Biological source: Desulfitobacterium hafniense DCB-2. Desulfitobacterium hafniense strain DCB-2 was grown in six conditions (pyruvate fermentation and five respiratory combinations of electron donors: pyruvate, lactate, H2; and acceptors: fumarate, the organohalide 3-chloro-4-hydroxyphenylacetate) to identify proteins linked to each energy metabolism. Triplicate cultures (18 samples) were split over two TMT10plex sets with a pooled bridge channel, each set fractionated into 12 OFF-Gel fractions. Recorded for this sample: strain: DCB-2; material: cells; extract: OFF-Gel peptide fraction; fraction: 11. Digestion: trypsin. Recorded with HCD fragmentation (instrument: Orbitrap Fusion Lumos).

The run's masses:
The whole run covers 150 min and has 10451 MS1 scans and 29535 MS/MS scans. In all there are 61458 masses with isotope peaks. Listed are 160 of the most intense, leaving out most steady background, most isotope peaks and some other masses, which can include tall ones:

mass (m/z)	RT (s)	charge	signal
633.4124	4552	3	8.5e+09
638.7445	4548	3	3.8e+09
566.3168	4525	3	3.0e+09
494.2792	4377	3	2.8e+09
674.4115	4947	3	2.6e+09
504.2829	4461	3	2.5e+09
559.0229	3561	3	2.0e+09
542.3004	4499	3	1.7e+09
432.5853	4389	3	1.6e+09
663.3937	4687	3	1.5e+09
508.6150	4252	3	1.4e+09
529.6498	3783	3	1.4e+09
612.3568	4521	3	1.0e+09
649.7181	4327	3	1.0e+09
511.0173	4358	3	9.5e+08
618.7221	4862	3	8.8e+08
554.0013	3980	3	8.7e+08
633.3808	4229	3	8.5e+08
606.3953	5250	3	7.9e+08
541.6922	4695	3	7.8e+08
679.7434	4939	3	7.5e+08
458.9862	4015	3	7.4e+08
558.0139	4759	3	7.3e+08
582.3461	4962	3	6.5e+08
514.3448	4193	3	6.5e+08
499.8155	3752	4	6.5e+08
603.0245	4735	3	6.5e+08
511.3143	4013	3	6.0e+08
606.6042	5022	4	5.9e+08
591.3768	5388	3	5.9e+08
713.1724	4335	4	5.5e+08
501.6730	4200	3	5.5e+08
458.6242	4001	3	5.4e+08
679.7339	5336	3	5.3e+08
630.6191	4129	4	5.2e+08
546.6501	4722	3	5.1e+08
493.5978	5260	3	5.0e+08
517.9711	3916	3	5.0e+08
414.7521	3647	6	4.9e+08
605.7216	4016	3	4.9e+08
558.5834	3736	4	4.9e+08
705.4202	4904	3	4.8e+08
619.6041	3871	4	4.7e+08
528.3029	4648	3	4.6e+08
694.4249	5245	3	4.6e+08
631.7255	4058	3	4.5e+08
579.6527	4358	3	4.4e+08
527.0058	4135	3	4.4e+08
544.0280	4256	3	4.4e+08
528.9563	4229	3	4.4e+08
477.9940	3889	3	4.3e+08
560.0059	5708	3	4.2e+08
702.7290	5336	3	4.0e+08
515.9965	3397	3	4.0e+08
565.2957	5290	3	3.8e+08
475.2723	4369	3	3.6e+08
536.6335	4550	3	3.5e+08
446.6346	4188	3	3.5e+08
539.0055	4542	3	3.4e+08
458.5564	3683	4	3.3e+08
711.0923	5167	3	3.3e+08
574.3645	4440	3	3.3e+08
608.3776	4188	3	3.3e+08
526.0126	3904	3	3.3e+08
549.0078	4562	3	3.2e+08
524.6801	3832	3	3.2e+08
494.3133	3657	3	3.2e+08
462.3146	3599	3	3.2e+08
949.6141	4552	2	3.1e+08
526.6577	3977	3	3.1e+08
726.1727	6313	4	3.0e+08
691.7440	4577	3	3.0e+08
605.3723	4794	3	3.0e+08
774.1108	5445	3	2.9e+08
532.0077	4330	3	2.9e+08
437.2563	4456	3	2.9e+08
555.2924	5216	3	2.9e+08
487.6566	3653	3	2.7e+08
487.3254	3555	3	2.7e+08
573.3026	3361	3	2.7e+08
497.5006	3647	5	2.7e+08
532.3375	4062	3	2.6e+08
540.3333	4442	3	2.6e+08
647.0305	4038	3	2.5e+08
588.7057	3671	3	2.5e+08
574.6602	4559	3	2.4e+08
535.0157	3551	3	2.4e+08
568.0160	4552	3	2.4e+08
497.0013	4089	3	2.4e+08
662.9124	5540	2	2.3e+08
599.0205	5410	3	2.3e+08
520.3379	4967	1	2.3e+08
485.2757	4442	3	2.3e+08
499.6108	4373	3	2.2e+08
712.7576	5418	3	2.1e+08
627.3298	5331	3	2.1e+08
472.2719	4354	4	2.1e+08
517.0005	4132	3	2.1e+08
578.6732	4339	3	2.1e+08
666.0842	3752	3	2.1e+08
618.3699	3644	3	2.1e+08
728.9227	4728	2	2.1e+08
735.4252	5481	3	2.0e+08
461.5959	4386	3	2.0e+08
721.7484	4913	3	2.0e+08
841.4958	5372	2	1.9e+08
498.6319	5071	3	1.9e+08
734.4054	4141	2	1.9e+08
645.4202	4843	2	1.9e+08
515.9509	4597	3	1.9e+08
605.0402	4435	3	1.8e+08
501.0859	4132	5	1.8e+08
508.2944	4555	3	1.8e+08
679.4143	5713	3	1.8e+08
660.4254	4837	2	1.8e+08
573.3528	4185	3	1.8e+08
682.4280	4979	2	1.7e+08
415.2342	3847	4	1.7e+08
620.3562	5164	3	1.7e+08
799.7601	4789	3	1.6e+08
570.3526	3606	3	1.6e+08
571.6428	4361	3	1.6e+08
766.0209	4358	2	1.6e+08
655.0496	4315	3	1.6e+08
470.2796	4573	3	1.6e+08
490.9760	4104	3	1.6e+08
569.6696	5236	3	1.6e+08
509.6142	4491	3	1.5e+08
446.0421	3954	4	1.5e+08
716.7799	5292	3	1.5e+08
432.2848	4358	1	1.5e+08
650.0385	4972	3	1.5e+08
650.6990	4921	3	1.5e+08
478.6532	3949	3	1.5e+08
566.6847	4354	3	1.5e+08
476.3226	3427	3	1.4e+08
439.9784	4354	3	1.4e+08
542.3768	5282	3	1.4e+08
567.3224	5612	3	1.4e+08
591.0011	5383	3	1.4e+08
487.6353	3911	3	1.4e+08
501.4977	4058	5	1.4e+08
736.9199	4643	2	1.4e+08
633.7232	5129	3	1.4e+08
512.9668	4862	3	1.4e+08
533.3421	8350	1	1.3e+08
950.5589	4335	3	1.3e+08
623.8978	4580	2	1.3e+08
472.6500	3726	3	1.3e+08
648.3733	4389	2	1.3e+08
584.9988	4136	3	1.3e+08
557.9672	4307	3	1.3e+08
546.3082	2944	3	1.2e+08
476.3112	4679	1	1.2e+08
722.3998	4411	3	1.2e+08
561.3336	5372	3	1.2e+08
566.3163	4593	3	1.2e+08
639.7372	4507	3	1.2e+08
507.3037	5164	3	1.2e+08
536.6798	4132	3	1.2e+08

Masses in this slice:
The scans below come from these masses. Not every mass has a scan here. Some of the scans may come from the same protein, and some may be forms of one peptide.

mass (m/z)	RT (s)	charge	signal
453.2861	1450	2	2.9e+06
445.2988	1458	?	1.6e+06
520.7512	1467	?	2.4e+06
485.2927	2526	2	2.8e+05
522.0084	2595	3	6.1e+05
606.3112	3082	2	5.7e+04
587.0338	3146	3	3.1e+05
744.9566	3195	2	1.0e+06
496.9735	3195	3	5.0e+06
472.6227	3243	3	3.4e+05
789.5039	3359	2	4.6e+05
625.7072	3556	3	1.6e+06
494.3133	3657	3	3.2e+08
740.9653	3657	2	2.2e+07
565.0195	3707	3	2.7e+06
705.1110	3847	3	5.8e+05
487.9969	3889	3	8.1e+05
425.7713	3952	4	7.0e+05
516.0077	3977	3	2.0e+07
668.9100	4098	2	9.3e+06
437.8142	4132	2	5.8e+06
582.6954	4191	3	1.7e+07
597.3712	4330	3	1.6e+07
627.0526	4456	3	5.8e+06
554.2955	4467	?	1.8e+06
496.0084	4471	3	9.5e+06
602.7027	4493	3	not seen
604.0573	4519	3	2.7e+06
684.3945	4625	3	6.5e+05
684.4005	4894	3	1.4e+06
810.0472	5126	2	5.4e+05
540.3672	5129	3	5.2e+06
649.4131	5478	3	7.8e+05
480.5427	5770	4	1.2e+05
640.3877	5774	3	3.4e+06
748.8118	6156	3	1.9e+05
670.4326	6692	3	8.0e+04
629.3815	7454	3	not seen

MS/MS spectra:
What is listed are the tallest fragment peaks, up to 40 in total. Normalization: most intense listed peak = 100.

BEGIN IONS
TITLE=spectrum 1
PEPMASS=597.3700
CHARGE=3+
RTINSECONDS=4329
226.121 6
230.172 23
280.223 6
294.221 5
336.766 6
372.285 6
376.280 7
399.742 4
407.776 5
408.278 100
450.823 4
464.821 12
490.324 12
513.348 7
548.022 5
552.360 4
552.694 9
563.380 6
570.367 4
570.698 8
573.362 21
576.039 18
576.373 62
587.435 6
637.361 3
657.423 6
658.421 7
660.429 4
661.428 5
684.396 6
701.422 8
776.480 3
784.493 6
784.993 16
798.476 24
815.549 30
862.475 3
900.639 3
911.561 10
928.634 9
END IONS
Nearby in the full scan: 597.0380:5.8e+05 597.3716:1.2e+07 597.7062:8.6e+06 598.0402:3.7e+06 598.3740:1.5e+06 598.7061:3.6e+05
Top candidate: (+229.16)-K(+229.16)IDLPQM(+15.99)NK(+229.16)
Confidence: 0.99
Identified fragments: tag ion (230.172), b1++ (294.221), y1+ (376.280), b3++ (408.278), b4++ (464.821), y2+ (490.324), b5++ (513.348), y3-CH4SO+ (573.362), precursor-CH4SO+++ (576.039), b1+ (587.435), y3+ (637.361), y4-CH4SO+ (701.422), y5-CH4SO+ (798.476), b3+ (815.549), y5+ (862.475), a4+ (900.639), y6-CH4SO+ (911.561), b4+ (928.634)

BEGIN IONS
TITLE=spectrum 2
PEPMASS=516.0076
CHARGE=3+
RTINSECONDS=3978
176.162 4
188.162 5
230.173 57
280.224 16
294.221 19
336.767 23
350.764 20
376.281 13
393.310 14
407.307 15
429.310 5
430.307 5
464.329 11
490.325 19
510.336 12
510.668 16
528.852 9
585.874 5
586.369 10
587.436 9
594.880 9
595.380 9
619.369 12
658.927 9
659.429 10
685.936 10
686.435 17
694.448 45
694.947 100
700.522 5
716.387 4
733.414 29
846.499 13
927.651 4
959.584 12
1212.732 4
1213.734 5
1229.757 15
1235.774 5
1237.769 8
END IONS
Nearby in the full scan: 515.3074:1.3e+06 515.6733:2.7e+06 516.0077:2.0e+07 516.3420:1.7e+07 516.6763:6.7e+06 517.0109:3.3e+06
Top candidate: (+229.16)-K(+229.16)LLNENK(+229.16)
Confidence: 0.99
Identified fragments: tag ion (230.173), b1++ (294.221), b2++ (350.764), y1+ (376.281), b3++ (407.307), b4++ (464.329), y2+ (490.325), precursor-NH3+++ (510.336), precursor-NH3+++ iso1 (510.668), b5++ (528.852), b6++ (585.874), b1+ (587.436), y3+ (619.369), b2+ (700.522), y4-NH3+ (716.387), y4+ (733.414), y5+ (846.499), b4+ (927.651), y6+ (959.584)

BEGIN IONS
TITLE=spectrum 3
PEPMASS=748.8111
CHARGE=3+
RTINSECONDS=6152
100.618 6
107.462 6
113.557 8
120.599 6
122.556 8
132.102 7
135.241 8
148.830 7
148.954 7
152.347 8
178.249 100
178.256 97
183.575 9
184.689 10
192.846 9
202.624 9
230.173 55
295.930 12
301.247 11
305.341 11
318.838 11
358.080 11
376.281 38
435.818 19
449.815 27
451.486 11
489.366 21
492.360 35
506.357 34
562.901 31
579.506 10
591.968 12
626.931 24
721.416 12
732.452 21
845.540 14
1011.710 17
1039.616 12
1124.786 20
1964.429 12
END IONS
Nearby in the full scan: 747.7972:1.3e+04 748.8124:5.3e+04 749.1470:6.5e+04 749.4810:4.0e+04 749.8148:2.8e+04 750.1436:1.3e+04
Top candidate: (+229.16)-TK(+229.16)PLIIQM(+15.99)LNELK(+229.16)
Confidence: 0.99
Identified fragments: tag ion (230.173), y1+ (376.281), b4++ (449.815), y2+ (489.366), b5++ (506.357), b6++ (562.901), b7++ (626.931), y4+ (732.452), y5+ (845.540), b5+ (1011.710), b6+ (1124.786)

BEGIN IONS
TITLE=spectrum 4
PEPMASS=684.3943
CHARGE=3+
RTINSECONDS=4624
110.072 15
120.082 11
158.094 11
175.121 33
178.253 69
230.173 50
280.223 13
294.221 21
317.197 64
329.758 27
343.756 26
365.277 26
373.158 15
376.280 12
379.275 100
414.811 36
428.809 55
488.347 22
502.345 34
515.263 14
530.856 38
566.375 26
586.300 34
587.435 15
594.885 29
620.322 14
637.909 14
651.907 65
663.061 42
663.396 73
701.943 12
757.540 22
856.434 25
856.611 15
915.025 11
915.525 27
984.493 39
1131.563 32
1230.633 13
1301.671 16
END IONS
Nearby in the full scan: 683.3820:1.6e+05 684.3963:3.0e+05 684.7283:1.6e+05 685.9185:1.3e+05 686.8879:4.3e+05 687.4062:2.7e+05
Top candidate: (+229.16)-K(+229.16)VAVFGAGNVAM(+15.99)DAAR
Confidence: 0.99
Identified fragments: F immonium (120.082), y1-NH3+ (158.094), y1+ (175.121), tag ion (230.173), b1++ (294.221), y3+ (317.197), b2++ (343.756), b3++ (379.275), b4++ (428.809), b5++ (502.345), y5-CH4SO+ (515.263), b6++ (530.856), b7++ (566.375), y6-CH4SO+ (586.300), b1+ (587.435), b8++ (594.885), b9++ (651.907), precursor-CH4SO+++ (663.061), precursor-CH4SO+++ iso1 (663.396), b3+ (757.540), y9-CH4SO+ (856.434), b4+ (856.611), y11-CH4SO+ (984.493), y12-CH4SO+ (1131.563), y13-CH4SO+ (1230.633), y14-CH4SO+ (1301.671)

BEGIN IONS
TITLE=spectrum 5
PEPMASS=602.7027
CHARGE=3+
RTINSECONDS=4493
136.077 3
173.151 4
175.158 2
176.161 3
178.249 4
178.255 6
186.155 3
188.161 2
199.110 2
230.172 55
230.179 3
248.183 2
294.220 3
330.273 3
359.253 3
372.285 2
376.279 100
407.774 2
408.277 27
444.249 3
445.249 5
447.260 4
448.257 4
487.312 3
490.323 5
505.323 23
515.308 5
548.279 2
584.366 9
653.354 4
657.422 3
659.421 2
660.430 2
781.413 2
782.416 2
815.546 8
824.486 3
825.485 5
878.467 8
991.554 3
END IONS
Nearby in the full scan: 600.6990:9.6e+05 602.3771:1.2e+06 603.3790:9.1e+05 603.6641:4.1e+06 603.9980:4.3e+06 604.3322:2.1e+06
Against scan 1, the neutral mass is about 16.00 Da heavier. Shared peaks include that scan's b1++, b3+, b3++, y1+ and y2+. Moved by the same mass: scan 1's y3+ to 653.354, y5+ to 878.467.
Top candidate: (+229.16)-K(+229.16)IDLPQM(+31.99)NK(+229.16)
Confidence: 0.90
Identified fragments: tag ion (230.172), b1++ (294.220), y1-NH3+ (359.253), y1+ (376.279), b3++ (408.277), y2+ (490.323), y3+ (653.354), y4+ (781.413), b3+ (815.546), y5+ (878.467), y6+ (991.554)

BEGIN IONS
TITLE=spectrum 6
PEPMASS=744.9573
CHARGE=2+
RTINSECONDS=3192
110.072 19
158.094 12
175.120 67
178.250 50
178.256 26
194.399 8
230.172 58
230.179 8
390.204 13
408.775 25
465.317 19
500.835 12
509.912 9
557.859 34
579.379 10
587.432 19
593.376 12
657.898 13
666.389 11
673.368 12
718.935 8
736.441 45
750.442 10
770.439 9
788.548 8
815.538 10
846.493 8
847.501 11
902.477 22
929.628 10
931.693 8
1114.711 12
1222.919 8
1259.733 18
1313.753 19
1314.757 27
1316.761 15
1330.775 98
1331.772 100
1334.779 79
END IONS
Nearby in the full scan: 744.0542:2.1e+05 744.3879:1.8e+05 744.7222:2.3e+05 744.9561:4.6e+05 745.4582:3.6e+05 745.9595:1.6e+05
Top candidate: (+229.16)-K(+229.16)QTLANAER
Confidence: 0.99
Identified fragments: y1-NH3+ (158.094), y1+ (175.120), tag ion (230.172), b4++ (465.317), b5++ (500.835), b6++ (557.859), b1+ (587.432), b7++ (593.376), b8++ (657.898), y6+ (673.368), precursor-NH3++ (736.441), a3+ (788.548), y8+ (902.477), b4+ (929.628), b6+ (1114.711)

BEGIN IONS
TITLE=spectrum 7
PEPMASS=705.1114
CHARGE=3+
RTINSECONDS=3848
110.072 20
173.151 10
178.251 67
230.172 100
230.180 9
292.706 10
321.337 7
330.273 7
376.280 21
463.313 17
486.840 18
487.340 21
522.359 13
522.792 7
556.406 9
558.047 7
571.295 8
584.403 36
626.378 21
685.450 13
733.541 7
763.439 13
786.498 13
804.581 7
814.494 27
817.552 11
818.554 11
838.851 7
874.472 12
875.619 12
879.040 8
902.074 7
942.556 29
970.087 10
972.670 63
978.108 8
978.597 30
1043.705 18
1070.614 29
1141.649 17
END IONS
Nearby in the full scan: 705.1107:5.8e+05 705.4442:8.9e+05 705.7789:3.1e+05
Top candidate: (+42.01)-AIK(+229.16)TEQQAPAAK(+229.16)K(+229.16)
Confidence: 0.99
Identified fragments: tag ion (230.172), b3++ (292.706), y1+ (376.280), y5++ (486.840), y5++ iso1 (487.340), y6++ (522.359), a3+ (556.406), b3+ (584.403), b4+ (685.450), y2+ (733.541), a5+ (786.498), y3+ (804.581), b5+ (814.494), y4+ (875.619), b6+ (942.556), y5+ (972.670), y6+ (1043.705), b7+ (1070.614), b8+ (1141.649)

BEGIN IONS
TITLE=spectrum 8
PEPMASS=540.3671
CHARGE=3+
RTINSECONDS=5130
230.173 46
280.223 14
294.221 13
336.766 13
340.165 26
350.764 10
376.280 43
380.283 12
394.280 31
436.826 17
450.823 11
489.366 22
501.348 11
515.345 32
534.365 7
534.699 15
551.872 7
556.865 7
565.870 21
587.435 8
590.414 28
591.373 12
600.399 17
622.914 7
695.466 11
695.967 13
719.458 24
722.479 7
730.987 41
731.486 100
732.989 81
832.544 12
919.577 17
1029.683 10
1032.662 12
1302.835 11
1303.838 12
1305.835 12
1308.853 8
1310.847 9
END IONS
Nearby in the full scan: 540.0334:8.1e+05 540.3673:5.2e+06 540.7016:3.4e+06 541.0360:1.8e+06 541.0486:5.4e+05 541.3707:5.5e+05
Top candidate: (+229.16)-K(+229.16)LSLETLK(+229.16)
Confidence: 0.99
Identified fragments: tag ion (230.173), b1++ (294.221), b2++ (350.764), y1+ (376.280), b3++ (394.280), b4++ (450.823), y2+ (489.366), b5++ (515.345), precursor-H2O+++ (534.365), b6-H2O++ (556.865), b6++ (565.870), b1+ (587.435), y3+ (590.414), y4+ (719.458), y5+ (832.544), y6+ (919.577), b5+ (1029.683), y7+ (1032.662)

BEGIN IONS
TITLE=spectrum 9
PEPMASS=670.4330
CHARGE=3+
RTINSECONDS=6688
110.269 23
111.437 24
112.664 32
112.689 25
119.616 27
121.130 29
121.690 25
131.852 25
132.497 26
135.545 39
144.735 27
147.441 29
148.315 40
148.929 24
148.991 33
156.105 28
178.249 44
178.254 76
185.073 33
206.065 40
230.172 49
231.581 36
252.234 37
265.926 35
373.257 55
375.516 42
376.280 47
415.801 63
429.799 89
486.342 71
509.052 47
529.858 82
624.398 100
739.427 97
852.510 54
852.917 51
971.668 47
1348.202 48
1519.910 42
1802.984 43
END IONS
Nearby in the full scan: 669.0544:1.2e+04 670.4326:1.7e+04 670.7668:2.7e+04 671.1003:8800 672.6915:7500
Top candidate: (+229.16)-K(+229.16)GTLLSVLDFTK(+229.16)
Confidence: 0.98
Identified fragments: tag ion (230.172), b3++ (373.257), y1+ (376.280), b4++ (429.799), b5++ (486.342), b6++ (529.858), y3+ (624.398), y4+ (739.427), y5+ (852.510), b5+ (971.668)

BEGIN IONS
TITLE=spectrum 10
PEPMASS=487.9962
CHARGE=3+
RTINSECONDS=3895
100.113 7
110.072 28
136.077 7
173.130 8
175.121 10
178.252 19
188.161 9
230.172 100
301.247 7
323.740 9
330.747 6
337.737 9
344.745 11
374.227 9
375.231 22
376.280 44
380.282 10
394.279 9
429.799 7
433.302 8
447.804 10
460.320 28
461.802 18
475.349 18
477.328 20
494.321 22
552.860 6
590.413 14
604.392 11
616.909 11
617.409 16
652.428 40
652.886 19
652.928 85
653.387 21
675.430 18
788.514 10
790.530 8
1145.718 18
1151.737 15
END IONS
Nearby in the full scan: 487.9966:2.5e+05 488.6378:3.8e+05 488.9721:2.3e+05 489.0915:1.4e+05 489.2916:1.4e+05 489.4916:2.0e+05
Top candidate: (+229.16)-SK(+229.16)IAEVK(+229.16)
Confidence: 0.65
Next best: (+229.16)-K(+229.16)SLAEVK(+229.16) (confidence 0.25)
Identified fragments, assuming the first: tag ion (230.172), b2++ (337.737), y1+ (376.280), b3++ (394.279), b4++ (429.799), y2+ (475.349), b5++ (494.321), y3+ (604.392), y4+ (675.430), y5+ (788.514)

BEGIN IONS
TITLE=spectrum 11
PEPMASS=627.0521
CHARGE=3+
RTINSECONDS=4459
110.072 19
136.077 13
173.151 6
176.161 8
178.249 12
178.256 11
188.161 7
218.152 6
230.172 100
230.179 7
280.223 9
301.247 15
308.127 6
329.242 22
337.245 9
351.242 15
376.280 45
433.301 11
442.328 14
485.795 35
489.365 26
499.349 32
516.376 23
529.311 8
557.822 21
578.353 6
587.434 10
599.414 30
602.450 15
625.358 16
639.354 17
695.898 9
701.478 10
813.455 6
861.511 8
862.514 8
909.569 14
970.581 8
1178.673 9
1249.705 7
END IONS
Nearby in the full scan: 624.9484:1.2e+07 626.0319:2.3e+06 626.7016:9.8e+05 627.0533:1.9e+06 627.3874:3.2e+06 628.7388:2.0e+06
Top candidate: (+229.16)-K(+229.16)NPGDSGYLIK(+229.16)
Confidence: 0.99
Identified fragments: Y immonium (136.077), tag ion (230.172), SGY internal (308.127), b2++ (351.242), y1+ (376.280), b5++ (485.795), y2+ (489.365), b6++ (529.311), b7++ (557.822), b1+ (587.434), y3+ (602.450), b8++ (639.354), b9++ (695.898), b2+ (701.478), y6+ (909.569), b5+ (970.581), y9+ (1178.673)

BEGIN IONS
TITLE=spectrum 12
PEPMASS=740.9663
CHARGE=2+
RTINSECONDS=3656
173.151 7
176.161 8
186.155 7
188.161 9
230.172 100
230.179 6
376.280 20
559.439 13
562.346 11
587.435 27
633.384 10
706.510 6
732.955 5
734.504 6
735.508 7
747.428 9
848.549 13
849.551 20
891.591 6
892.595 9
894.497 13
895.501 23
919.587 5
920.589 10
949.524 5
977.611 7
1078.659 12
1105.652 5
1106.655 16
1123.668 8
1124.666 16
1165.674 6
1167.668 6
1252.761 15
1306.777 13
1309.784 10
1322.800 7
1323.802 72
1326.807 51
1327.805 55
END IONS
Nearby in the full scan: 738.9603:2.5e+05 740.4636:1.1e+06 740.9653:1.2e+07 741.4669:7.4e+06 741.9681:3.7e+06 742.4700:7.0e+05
Top candidate: (+229.16)-K(+229.16)FNAGEK(+229.16)
Confidence: 0.95
Identified fragments: tag ion (230.172), y1+ (376.280), a1+ (559.439), y3+ (562.346), b1+ (587.435), y4+ (633.384), a2+ (706.510), b2+ (734.504), y5+ (747.428), b3+ (848.549), a4+ (891.591), y6+ (894.497), b4+ (919.587), b6+ (1105.652)

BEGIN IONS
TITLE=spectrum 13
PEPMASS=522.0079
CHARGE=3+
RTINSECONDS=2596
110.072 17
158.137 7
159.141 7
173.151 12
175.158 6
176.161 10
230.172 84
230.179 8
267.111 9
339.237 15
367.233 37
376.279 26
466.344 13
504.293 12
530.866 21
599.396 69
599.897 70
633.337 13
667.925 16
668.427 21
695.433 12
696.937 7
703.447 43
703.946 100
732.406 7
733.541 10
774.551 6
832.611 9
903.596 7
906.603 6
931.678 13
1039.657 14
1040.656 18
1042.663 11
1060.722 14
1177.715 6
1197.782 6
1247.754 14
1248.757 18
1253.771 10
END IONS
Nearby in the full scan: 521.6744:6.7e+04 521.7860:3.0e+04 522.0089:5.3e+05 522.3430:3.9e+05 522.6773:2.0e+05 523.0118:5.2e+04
Top candidate: (+229.16)-HHEVVK(+229.16)K(+229.16)
Confidence: 0.99
Identified fragments: H immonium (110.072), tag ion (230.172), a1+ (339.237), b1+ (367.233), y1+ (376.279), y4++ (466.344), b2+ (504.293), y5++ (530.866), y6++ (599.396), y6++ iso1 (599.897), b3+ (633.337), b4+ (732.406), y2+ (733.541), y3+ (832.611), y4+ (931.678), y5+ (1060.722), y6+ (1197.782)

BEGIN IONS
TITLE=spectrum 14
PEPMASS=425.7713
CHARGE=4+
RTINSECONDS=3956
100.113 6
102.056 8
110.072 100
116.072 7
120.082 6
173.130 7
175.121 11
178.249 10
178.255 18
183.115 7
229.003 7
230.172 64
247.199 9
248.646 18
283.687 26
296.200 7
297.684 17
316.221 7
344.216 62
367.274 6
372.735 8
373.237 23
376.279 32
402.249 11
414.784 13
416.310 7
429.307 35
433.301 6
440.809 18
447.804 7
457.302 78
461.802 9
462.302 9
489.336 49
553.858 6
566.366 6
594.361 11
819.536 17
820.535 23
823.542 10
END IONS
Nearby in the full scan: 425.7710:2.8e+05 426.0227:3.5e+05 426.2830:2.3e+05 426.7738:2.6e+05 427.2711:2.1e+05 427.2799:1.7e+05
Top candidate: (+229.16)-NLHEPFK(+229.16)K(+229.16)
Confidence: 0.99
Identified fragments: E immonium (102.056), H immonium (110.072), F immonium (120.082), tag ion (230.172), b3++ (297.684), a1+ (316.221), b1+ (344.216), y2++ (367.274), y1+ (376.279), a2+ (429.307), y3++ (440.809), b2+ (457.302), y4++ (489.336), y5++ (553.858), a3+ (566.366), b3+ (594.361)

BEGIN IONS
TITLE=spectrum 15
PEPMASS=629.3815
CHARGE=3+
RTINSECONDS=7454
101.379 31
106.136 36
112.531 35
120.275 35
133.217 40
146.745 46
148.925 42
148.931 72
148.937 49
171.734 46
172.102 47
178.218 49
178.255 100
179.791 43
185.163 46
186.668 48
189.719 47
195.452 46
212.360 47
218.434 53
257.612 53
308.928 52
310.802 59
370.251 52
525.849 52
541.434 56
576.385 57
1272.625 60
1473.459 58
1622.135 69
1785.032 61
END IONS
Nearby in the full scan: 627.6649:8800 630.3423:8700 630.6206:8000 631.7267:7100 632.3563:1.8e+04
Top candidate: unidentified

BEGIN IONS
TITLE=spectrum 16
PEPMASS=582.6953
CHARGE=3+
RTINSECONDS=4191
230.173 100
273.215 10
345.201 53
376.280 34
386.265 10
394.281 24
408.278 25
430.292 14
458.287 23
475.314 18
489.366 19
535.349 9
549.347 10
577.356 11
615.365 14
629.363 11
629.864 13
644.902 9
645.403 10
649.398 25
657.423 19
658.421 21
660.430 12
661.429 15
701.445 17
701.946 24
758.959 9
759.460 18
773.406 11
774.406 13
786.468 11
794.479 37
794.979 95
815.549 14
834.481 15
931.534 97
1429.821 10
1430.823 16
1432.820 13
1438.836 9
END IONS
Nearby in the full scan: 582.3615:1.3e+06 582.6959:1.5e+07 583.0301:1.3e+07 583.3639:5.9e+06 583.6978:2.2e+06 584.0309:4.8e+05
Top candidate: (+229.16)-DLK(+229.16)PGQC(+57.02)LK(+229.16)
Confidence: 0.99
Identified fragments: tag ion (230.173), b1+ (345.201), y1+ (376.280), b3++ (408.278), a2+ (430.292), b2+ (458.287), y2+ (489.366), b6++ (549.347), b7++ (629.363), b7++ iso1 (629.864), y7++ (644.902), y7++ iso1 (645.403), y3+ (649.398), y8++ (701.445), y8++ iso1 (701.946), b3+ (815.549), y5+ (834.481), y6+ (931.534)

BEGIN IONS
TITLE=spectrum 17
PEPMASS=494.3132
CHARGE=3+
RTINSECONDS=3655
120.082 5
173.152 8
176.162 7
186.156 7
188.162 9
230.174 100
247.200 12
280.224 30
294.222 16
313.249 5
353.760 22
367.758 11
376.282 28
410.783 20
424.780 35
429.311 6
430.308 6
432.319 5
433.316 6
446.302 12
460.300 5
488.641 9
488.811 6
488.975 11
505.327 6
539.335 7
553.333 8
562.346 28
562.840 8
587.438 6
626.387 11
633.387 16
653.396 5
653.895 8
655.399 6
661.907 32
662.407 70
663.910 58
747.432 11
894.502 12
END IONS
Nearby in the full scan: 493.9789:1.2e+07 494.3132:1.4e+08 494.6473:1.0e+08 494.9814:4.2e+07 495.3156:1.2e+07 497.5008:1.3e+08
The same neutral mass as scan 12, in a different charge state and at about the same time. Recurring here: scan 12's b1+, y1+, y3+, y4+, y5+ and y6+.
Top candidate: (+229.16)-K(+229.16)FNAGEK(+229.16)
Confidence: 0.99
Identified fragments: F immonium (120.082), tag ion (230.174), b1++ (294.222), b2++ (367.758), y1+ (376.282), b3++ (424.780), b4++ (460.300), precursor-NH3+++ (488.641), b5++ (488.811), precursor-NH3+++ iso1 (488.975), y2+ (505.327), b6++ (553.333), y3+ (562.346), b1+ (587.438), y4+ (633.387), y5+ (747.432), y6+ (894.502)

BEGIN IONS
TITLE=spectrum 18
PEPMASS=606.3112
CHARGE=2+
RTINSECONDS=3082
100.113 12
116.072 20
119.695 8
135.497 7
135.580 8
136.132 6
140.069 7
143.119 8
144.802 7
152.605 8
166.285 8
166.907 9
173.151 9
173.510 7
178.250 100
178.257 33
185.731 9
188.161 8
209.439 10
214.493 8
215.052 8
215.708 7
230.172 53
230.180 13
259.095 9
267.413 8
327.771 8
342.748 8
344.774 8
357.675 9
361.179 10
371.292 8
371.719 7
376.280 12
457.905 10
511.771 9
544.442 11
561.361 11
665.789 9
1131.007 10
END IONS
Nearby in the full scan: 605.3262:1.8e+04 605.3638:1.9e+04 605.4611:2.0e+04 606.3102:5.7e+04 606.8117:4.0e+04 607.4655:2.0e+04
Top candidate: no peptide assigned

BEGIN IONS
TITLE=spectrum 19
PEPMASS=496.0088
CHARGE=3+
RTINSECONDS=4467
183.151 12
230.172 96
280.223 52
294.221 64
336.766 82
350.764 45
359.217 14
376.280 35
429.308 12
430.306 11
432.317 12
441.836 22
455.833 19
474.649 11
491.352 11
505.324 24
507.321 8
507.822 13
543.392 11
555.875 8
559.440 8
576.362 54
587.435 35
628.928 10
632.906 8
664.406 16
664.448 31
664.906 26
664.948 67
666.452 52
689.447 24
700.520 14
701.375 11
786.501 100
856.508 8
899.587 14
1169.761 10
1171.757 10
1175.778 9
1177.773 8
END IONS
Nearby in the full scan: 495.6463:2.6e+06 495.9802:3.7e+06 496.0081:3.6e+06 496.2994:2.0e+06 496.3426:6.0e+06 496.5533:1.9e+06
Top candidate: (+229.16)-K(+229.16)IPLAEK(+229.16)
Confidence: 0.99
Identified fragments: tag ion (230.172), b1++ (294.221), b2++ (350.764), y1+ (376.280), b4++ (455.833), b5++ (491.352), y2+ (505.324), b6++ (555.875), a1+ (559.440), y3+ (576.362), b1+ (587.435), y4+ (689.447), b2+ (700.520), y5+ (786.501), y6+ (899.587)

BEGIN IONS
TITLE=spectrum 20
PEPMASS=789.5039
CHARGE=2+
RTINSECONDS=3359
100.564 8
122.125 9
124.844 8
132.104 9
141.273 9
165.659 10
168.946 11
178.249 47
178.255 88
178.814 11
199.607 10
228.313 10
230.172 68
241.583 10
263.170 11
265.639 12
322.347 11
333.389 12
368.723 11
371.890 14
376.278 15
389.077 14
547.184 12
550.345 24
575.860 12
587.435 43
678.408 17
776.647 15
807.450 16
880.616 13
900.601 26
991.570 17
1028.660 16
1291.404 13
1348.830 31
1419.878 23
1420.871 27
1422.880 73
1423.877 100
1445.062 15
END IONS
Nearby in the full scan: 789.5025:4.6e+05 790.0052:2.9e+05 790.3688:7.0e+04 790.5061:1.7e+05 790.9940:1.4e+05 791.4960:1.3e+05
Top candidate: (+229.16)-K(+229.16)LAEQSSK(+229.16)
Confidence: 0.80
Identified fragments: tag ion (230.172), y1+ (376.278), y3+ (550.345), b1+ (587.435), y4+ (678.408), y5+ (807.450), b4+ (900.601), y7+ (991.570), b5+ (1028.660)

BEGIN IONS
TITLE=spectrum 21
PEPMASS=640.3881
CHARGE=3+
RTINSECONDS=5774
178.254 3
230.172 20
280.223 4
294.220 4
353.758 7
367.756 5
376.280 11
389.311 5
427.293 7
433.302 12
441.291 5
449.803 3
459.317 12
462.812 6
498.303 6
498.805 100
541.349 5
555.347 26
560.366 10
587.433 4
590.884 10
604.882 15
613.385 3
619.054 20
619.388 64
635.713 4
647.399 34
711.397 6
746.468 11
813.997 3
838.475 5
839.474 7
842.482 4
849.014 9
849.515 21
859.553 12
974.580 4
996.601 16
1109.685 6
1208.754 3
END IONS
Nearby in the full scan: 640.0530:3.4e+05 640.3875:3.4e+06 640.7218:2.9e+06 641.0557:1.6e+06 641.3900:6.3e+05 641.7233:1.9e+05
Top candidate: (+229.16)-K(+229.16)FFDLVSTM(+15.99)K(+229.16)
Confidence: 0.99
Identified fragments: tag ion (230.172), b1++ (294.220), b2++ (367.756), y1+ (376.280), b3++ (441.291), y2-CH4SO+ (459.317), b4++ (498.805), b5++ (555.347), y3-CH4SO+ (560.366), b1+ (587.433), b6++ (604.882), precursor-CH4SO+++ (619.054), y4-CH4SO+ (647.399), y4+ (711.397), y5-CH4SO+ (746.468), y6-CH4SO+ (859.553), y7-CH4SO+ (974.580), b4+ (996.601), b5+ (1109.685), b6+ (1208.754)

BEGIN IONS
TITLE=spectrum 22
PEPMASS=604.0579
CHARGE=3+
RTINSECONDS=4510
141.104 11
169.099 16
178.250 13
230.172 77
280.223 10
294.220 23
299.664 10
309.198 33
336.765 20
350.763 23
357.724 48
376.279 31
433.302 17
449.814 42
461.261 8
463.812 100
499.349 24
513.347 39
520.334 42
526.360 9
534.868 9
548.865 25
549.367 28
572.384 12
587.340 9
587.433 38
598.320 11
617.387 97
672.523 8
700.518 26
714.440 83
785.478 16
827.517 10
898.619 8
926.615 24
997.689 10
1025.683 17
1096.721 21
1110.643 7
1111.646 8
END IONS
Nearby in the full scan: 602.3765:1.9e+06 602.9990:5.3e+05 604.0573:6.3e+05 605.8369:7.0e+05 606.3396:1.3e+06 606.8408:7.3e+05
Top candidate: (+229.16)-K(+229.16)IPEVAPPSGK(+229.16)
Confidence: 0.99
Identified fragments: AP-CO internal (141.104), AP internal (169.099), tag ion (230.172), b1++ (294.220), y4++ (309.198), b2++ (350.763), y5++ (357.724), y1+ (376.279), y2+ (433.302), b4++ (463.812), b5++ (513.347), y3+ (520.334), b6++ (548.865), b6++ iso1 (549.367), b1+ (587.433), y4+ (617.387), a2+ (672.523), b2+ (700.518), y5+ (714.440), y6+ (785.478), a4+ (898.619), b4+ (926.615), a5+ (997.689), b5+ (1025.683), b6+ (1096.721), y9+ (1110.643), y9+ iso1 (1111.646)

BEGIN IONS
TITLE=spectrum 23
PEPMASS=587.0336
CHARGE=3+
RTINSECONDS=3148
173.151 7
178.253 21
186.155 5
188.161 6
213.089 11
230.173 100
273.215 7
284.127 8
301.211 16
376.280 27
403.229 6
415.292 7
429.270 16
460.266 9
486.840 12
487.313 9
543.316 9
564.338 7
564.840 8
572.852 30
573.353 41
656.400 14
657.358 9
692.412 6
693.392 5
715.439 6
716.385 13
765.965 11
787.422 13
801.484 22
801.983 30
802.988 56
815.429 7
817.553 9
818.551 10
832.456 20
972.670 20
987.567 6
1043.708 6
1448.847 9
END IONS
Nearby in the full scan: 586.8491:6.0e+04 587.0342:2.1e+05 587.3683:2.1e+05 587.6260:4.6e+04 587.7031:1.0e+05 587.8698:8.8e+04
Compared with scan 7, this peptide measures about 354.23 Da lighter. The peaks in common include scan 7's y1+, y5+, y5++ and y6+. Moved by the same mass: that scan's b5+ to 460.266 (b2+ here), b7+ to 716.385 (b4+ here), b8+ to 787.422 (b5+ here).
Top candidate: (+229.16)-TEQQAPAAK(+229.16)K(+229.16)
Confidence: 0.75
Identified fragments: tag ion (230.173), y1+ (376.280), b2+ (460.266), y5++ (486.840), b9++ (692.412), b4+ (716.385), b5+ (787.422), y5+ (972.670), y6+ (1043.708)

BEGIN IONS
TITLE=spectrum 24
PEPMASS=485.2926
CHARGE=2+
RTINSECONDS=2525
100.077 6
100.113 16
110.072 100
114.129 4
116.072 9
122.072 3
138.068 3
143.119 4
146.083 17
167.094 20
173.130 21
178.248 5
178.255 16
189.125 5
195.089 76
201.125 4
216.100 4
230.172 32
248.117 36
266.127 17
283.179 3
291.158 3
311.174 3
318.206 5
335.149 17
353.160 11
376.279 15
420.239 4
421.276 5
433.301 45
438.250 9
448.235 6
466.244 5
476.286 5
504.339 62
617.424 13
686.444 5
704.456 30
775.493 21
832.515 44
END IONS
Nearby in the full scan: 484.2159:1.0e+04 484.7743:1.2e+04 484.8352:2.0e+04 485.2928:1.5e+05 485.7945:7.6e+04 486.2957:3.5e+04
Top candidate: HGASIAGK(+229.16)
Confidence: 0.99
Identified fragments: H immonium (110.072), a2+ (167.094), SI-CO internal (173.130), b2+ (195.089), SI internal (201.125), GAS internal (216.100), tag ion (230.172), b3-H2O+ (248.117), b3+ (266.127), b4-H2O+ (335.149), b4+ (353.160), y1+ (376.279), y2+ (433.301), a5+ (438.250), b5-H2O+ (448.235), b5+ (466.244), precursor-H2O++ (476.286), y3+ (504.339), y4+ (617.424), y5-H2O+ (686.444), y5+ (704.456), y6+ (775.493), y7+ (832.515)

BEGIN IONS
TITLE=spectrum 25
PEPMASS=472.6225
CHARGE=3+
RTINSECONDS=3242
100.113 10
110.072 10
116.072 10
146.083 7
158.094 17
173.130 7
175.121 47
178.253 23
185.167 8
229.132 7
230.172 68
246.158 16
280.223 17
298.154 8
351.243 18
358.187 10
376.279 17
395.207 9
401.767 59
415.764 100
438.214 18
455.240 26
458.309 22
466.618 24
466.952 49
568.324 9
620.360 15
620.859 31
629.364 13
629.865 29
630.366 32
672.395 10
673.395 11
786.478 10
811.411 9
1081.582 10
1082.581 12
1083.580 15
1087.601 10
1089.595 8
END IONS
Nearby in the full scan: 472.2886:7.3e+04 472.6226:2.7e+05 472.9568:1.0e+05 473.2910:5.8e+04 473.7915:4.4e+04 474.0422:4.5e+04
Top candidate: (+229.16)-K(+229.16)NEIP(+15.99)NAR
Confidence: 0.55
Identified fragments: y1-NH3+ (158.094), y1+ (175.121), y2-NH3+ (229.132), tag ion (230.172), y2+ (246.158), b2++ (351.243), b3++ (415.764), y4-H2O+ (455.240), precursor-H2O+++ (466.618), y7-H2O+ (811.411)

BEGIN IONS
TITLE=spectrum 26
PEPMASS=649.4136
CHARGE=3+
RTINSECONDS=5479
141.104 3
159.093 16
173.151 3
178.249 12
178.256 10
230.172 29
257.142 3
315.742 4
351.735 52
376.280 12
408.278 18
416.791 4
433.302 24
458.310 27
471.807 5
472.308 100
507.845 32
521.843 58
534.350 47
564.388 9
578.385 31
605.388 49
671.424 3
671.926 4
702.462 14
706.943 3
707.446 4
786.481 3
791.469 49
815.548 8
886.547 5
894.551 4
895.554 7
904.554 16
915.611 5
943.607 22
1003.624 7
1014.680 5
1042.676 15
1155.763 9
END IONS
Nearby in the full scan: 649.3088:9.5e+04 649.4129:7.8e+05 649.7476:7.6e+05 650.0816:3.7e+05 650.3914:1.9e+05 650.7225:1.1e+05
Top candidate: (+229.16)-K(+229.16)DIQVIWATGK(+229.16)
Confidence: 0.99
Identified fragments: W immonium (159.093), tag ion (230.172), b2++ (351.735), y1+ (376.280), b3++ (408.278), y2+ (433.302), b4++ (472.308), b5++ (521.843), y3+ (534.350), b6++ (578.385), y4+ (605.388), b7++ (671.424), b7++ iso1 (671.926), b2+ (702.462), b8++ (706.943), b8++ iso1 (707.446), y5+ (791.469), b3+ (815.548), y6-H2O+ (886.547), y6+ (904.554), a4+ (915.611), b4+ (943.607), y7+ (1003.624), a5+ (1014.680), b5+ (1042.676), b6+ (1155.763)

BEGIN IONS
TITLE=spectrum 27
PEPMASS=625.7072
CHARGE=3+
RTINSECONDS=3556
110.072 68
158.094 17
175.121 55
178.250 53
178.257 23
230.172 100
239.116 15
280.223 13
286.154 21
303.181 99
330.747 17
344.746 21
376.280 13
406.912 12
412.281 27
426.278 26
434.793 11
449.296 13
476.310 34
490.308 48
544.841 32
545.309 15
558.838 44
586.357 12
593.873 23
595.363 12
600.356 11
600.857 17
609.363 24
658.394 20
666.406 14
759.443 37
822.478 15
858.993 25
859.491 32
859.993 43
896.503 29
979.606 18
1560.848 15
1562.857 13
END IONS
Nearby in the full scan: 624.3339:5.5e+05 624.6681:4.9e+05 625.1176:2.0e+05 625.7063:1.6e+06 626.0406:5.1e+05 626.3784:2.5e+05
Top candidate: (+229.16)-K(+229.16)TYQHTLLEQR
Confidence: 0.99
Identified fragments: H immonium (110.072), y1-NH3+ (158.094), y1+ (175.121), tag ion (230.172), HT internal (239.116), y2-NH3+ (286.154), y2+ (303.181), b2++ (344.746), b3++ (426.278), b4++ (490.308), y4+ (545.309), b5++ (558.838), b6-H2O++ (600.356), b6++ (609.363), y5+ (658.394), y6+ (759.443), y7+ (896.503), b4+ (979.606)

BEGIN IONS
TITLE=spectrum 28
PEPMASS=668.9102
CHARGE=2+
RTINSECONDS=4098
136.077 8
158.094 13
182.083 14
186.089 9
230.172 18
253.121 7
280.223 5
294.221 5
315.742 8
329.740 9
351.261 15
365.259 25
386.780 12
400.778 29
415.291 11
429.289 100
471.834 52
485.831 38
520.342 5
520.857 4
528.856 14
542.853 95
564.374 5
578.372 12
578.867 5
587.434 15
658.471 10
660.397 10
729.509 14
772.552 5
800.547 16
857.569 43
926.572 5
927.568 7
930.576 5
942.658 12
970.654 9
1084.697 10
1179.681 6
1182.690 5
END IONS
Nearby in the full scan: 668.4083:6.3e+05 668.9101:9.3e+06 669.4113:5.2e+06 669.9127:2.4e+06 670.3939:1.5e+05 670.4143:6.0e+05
Top candidate: (+229.16)-K(+229.16)AAAGINAY
Confidence: 0.99
Identified fragments: Y immonium (136.077), NA-CO internal (158.094), y1+ (182.083), NA internal (186.089), tag ion (230.172), y2+ (253.121), b4++ (400.778), b5++ (429.289), b6++ (485.831), b7++ (542.853), b8++ (578.372), b1+ (587.434), b2+ (658.471), precursor-NH3++ (660.397), b3+ (729.509), a4+ (772.552), b4+ (800.547), b5+ (857.569), a6+ (942.658), b6+ (970.654), b7+ (1084.697)

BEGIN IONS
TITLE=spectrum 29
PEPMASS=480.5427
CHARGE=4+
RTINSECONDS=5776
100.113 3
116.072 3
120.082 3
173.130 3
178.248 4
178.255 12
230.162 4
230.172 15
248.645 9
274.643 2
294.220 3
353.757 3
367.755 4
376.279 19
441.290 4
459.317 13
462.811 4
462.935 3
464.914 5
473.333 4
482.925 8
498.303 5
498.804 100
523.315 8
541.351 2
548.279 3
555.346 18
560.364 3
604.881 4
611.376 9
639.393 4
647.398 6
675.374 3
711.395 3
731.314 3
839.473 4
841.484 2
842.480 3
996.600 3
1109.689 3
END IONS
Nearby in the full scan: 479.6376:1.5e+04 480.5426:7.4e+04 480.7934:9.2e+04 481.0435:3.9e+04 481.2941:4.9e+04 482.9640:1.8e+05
Same neutral mass as scan 21, in a different charge state and at about the same time. The peaks in common include that scan's b3++, b4+, b4++, b5+, b5++, b6++, y1+ and y4+.
Top candidate: (+229.16)-K(+229.16)FFDLVSTM(+15.99)K(+229.16)
Confidence: 0.99
Identified fragments: F immonium (120.082), tag ion (230.172), b1++ (294.220), b2++ (367.755), y1+ (376.279), b3++ (441.290), y2-CH4SO+ (459.317), b4++ (498.804), y2+ (523.315), b5++ (555.346), y3-CH4SO+ (560.364), b6++ (604.881), b7-H2O++ (639.393), y4-CH4SO+ (647.398), y4+ (711.395), b4+ (996.600), b5+ (1109.689)

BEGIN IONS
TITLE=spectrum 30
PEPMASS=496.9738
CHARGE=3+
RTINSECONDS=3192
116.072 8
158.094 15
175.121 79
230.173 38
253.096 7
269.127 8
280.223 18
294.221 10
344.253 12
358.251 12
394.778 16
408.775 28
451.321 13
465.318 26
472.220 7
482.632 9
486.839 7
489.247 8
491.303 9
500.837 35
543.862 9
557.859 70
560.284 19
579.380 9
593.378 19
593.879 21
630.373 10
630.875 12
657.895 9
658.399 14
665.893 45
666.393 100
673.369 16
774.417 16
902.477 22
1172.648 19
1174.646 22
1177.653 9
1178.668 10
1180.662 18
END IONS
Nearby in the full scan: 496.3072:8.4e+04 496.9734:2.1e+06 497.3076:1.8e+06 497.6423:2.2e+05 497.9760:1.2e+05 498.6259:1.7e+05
Same neutral mass as scan 6, in a different charge state and at about the same time. Recurring here: scan 6's b4++, b5++, b6++, b7++, b8++, y1+, y6+ and y8+.
Top candidate: (+229.16)-K(+229.16)QTLANAER
Confidence: 0.99
Identified fragments: y1-NH3+ (158.094), y1+ (175.121), tag ion (230.173), b1++ (294.221), b2++ (358.251), b3++ (408.775), b4++ (465.318), y4-NH3+ (472.220), y4+ (489.247), precursor-NH3+++ (491.303), b5++ (500.837), b6++ (557.859), y5+ (560.284), b7++ (593.378), b7++ iso1 (593.879), b8++ (657.895), b8++ iso1 (658.399), y6+ (673.369), y7+ (774.417), y8+ (902.477)

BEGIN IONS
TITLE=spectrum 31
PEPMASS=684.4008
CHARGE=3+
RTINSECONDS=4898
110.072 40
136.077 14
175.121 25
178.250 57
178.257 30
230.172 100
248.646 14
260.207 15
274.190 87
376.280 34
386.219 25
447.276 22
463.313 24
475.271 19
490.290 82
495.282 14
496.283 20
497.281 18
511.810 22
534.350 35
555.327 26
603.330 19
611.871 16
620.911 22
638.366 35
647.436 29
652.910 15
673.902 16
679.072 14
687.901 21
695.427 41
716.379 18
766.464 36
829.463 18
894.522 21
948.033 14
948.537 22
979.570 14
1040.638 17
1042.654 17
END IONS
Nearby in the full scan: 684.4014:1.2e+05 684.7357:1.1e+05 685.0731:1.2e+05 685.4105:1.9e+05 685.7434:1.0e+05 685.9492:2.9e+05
Top candidate: (+229.16)-K(+229.16)GTYNSIIQAAGDVR
Confidence: 0.85
Identified fragments: Y immonium (136.077), y1+ (175.121), tag ion (230.172), y2+ (274.190), b5++ (511.810), b6++ (555.327), b7++ (611.871), y7+ (716.379), y8+ (829.463)

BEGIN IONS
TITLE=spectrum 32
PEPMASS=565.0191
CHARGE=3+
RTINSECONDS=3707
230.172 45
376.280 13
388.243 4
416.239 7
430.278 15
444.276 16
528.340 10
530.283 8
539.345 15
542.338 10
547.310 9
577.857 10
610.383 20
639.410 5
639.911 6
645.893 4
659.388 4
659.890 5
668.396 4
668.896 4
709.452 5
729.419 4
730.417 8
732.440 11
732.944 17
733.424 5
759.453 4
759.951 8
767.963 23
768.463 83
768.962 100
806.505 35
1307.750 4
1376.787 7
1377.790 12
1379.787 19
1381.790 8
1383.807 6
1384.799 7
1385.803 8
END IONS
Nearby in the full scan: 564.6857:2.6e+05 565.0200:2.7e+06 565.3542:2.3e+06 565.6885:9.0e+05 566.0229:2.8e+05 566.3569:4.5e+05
Top candidate: (+229.16)-GENK(+229.16)PVAYK(+229.16)
Confidence: 0.99
Identified fragments: tag ion (230.172), y1+ (376.280), a2+ (388.243), b2+ (416.239), b4++ (444.276), b3+ (530.283), y2+ (539.345), b6++ (542.338), b7++ (577.857), y3+ (610.383), y7++ (639.410), y7++ iso1 (639.911), b8++ (659.388), b8++ iso1 (659.890), y4+ (709.452), y5+ (806.505)

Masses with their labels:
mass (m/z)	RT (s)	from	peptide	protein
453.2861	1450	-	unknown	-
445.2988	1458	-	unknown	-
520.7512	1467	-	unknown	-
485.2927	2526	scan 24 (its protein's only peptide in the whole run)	HGASIAGK(+229.16)	rnj (rests on one peptide)
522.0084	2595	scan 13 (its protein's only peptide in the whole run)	(+229.16)-HHEVVK(+229.16)K(+229.16)	metG (rests on one peptide)
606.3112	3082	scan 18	unknown	-
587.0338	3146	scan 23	(+229.16)-TEQQAPAAK(+229.16)K(+229.16) (uncertain)	Uncharacterized protein (B8G0P5), if the peptide is right
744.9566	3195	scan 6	(+229.16)-K(+229.16)QTLANAER	mutS
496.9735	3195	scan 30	(+229.16)-K(+229.16)QTLANAER	mutS
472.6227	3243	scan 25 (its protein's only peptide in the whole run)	(+229.16)-K(+229.16)NEIP(+15.99)NAR (uncertain)	Flagellar protein FlaG protein (B8FTS7), if the peptide is right (rests on one peptide)
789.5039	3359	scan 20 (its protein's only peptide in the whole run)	(+229.16)-K(+229.16)LAEQSSK(+229.16) (uncertain)	Methyl-accepting chemotaxis sensory transducer (B8FPD3), if the peptide is right (rests on one peptide)
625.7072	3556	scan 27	(+229.16)-K(+229.16)TYQHTLLEQR	mutS
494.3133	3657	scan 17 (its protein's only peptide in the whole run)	(+229.16)-K(+229.16)FNAGEK(+229.16)	efp (rests on one peptide)
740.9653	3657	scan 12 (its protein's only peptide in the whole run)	(+229.16)-K(+229.16)FNAGEK(+229.16)	efp (rests on one peptide)
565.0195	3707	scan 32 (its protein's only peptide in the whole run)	(+229.16)-GENK(+229.16)PVAYK(+229.16)	Type I phosphodiesterase/nucleotide pyrophosphatase (B8G0C6) (rests on one peptide)
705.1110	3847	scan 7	(+42.01)-AIK(+229.16)TEQQAPAAK(+229.16)K(+229.16)	Uncharacterized protein (B8G0P5)
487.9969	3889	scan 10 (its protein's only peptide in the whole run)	(+229.16)-SK(+229.16)IAEVK(+229.16) (uncertain)	Cobalamin B12-binding domain protein (B8FXL1), if the peptide is right (rests on one peptide)
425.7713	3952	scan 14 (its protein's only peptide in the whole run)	(+229.16)-NLHEPFK(+229.16)K(+229.16)	histidine kinase (B8G1J5) (rests on one peptide)
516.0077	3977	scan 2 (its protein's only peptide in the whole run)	(+229.16)-K(+229.16)LLNENK(+229.16)	4Fe-4S ferredoxin iron-sulfur binding domain protein (B8FRA8) (rests on one peptide)
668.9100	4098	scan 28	(+229.16)-K(+229.16)AAAGINAY	Glutamate synthase (NADPH), homotetrameric (B8FQ58)
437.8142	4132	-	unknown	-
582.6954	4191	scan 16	(+229.16)-DLK(+229.16)PGQC(+57.02)LK(+229.16)	Flagellar Assembly Protein A N-terminal region domain-containing protein (B8FTL6)
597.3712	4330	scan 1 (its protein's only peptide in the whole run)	(+229.16)-K(+229.16)IDLPQM(+15.99)NK(+229.16)	coaBC (rests on one peptide)
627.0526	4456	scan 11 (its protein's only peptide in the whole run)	(+229.16)-K(+229.16)NPGDSGYLIK(+229.16)	Capsule synthesis protein CapA domain-containing protein (B8FWZ7) (rests on one peptide)
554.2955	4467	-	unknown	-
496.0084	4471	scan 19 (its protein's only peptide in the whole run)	(+229.16)-K(+229.16)IPLAEK(+229.16)	Putative PAS/PAC sensor protein (B8FVN6) (rests on one peptide)
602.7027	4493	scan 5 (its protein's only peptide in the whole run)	(+229.16)-K(+229.16)IDLPQM(+31.99)NK(+229.16)	coaBC (rests on one peptide)
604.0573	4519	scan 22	(+229.16)-K(+229.16)IPEVAPPSGK(+229.16)	Glutamate synthase (NADPH), homotetrameric (B8FQ58)
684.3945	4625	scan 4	(+229.16)-K(+229.16)VAVFGAGNVAM(+15.99)DAAR	Glutamate synthase (NADPH), homotetrameric (B8FQ58)
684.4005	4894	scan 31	(+229.16)-K(+229.16)GTYNSIIQAAGDVR	Flagellar Assembly Protein A N-terminal region domain-containing protein (B8FTL6)
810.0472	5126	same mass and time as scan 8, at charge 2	(+229.16)-K(+229.16)LSLETLK(+229.16)	murG
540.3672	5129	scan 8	(+229.16)-K(+229.16)LSLETLK(+229.16)	murG
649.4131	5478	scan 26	(+229.16)-K(+229.16)DIQVIWATGK(+229.16)	murG
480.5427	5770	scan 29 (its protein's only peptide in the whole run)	(+229.16)-K(+229.16)FFDLVSTM(+15.99)K(+229.16)	Aminotransferase (B8FTJ7) (rests on one peptide)
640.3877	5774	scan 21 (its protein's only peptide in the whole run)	(+229.16)-K(+229.16)FFDLVSTM(+15.99)K(+229.16)	Aminotransferase (B8FTJ7) (rests on one peptide)
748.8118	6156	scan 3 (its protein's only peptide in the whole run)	(+229.16)-TK(+229.16)PLIIQM(+15.99)LNELK(+229.16)	DUF86 domain-containing protein (B8FQF9) (rests on one peptide)
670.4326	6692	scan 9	(+229.16)-K(+229.16)GTLLSVLDFTK(+229.16)	mutS
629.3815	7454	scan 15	unknown	-

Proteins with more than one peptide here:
- Scans 4, 22 and 28: 3 peptides of Glutamate synthase (NADPH), homotetrameric (Dhaf_3501, B8FQ58). These scans cover residues 130-140, 281-296 and 450-458 of its 463 residues.
- Scans 6, 9, 27 and 30: 3 peptides of DNA mismatch repair protein MutS (mutS, B8FWE9). These scans cover residues 190-200, 271-282 and 478-486 of its 850 residues.
- Scans 8 and 26: 2 peptides of UDP-N-acetylglucosamine--N-acetylmuramyl-(pentapeptide) pyrophosphoryl-undecaprenol N-acetylglucosamine transferase (murG, B8FT56). These scans cover residues 65-72 and 217-227 of its 369 residues.
- Scans 16 and 31: 2 peptides of Flagellar Assembly Protein A N-terminal region domain-containing protein (Dhaf_4099, B8FTL6). These scans cover residues 392-400 and 502-516 of its 598 residues.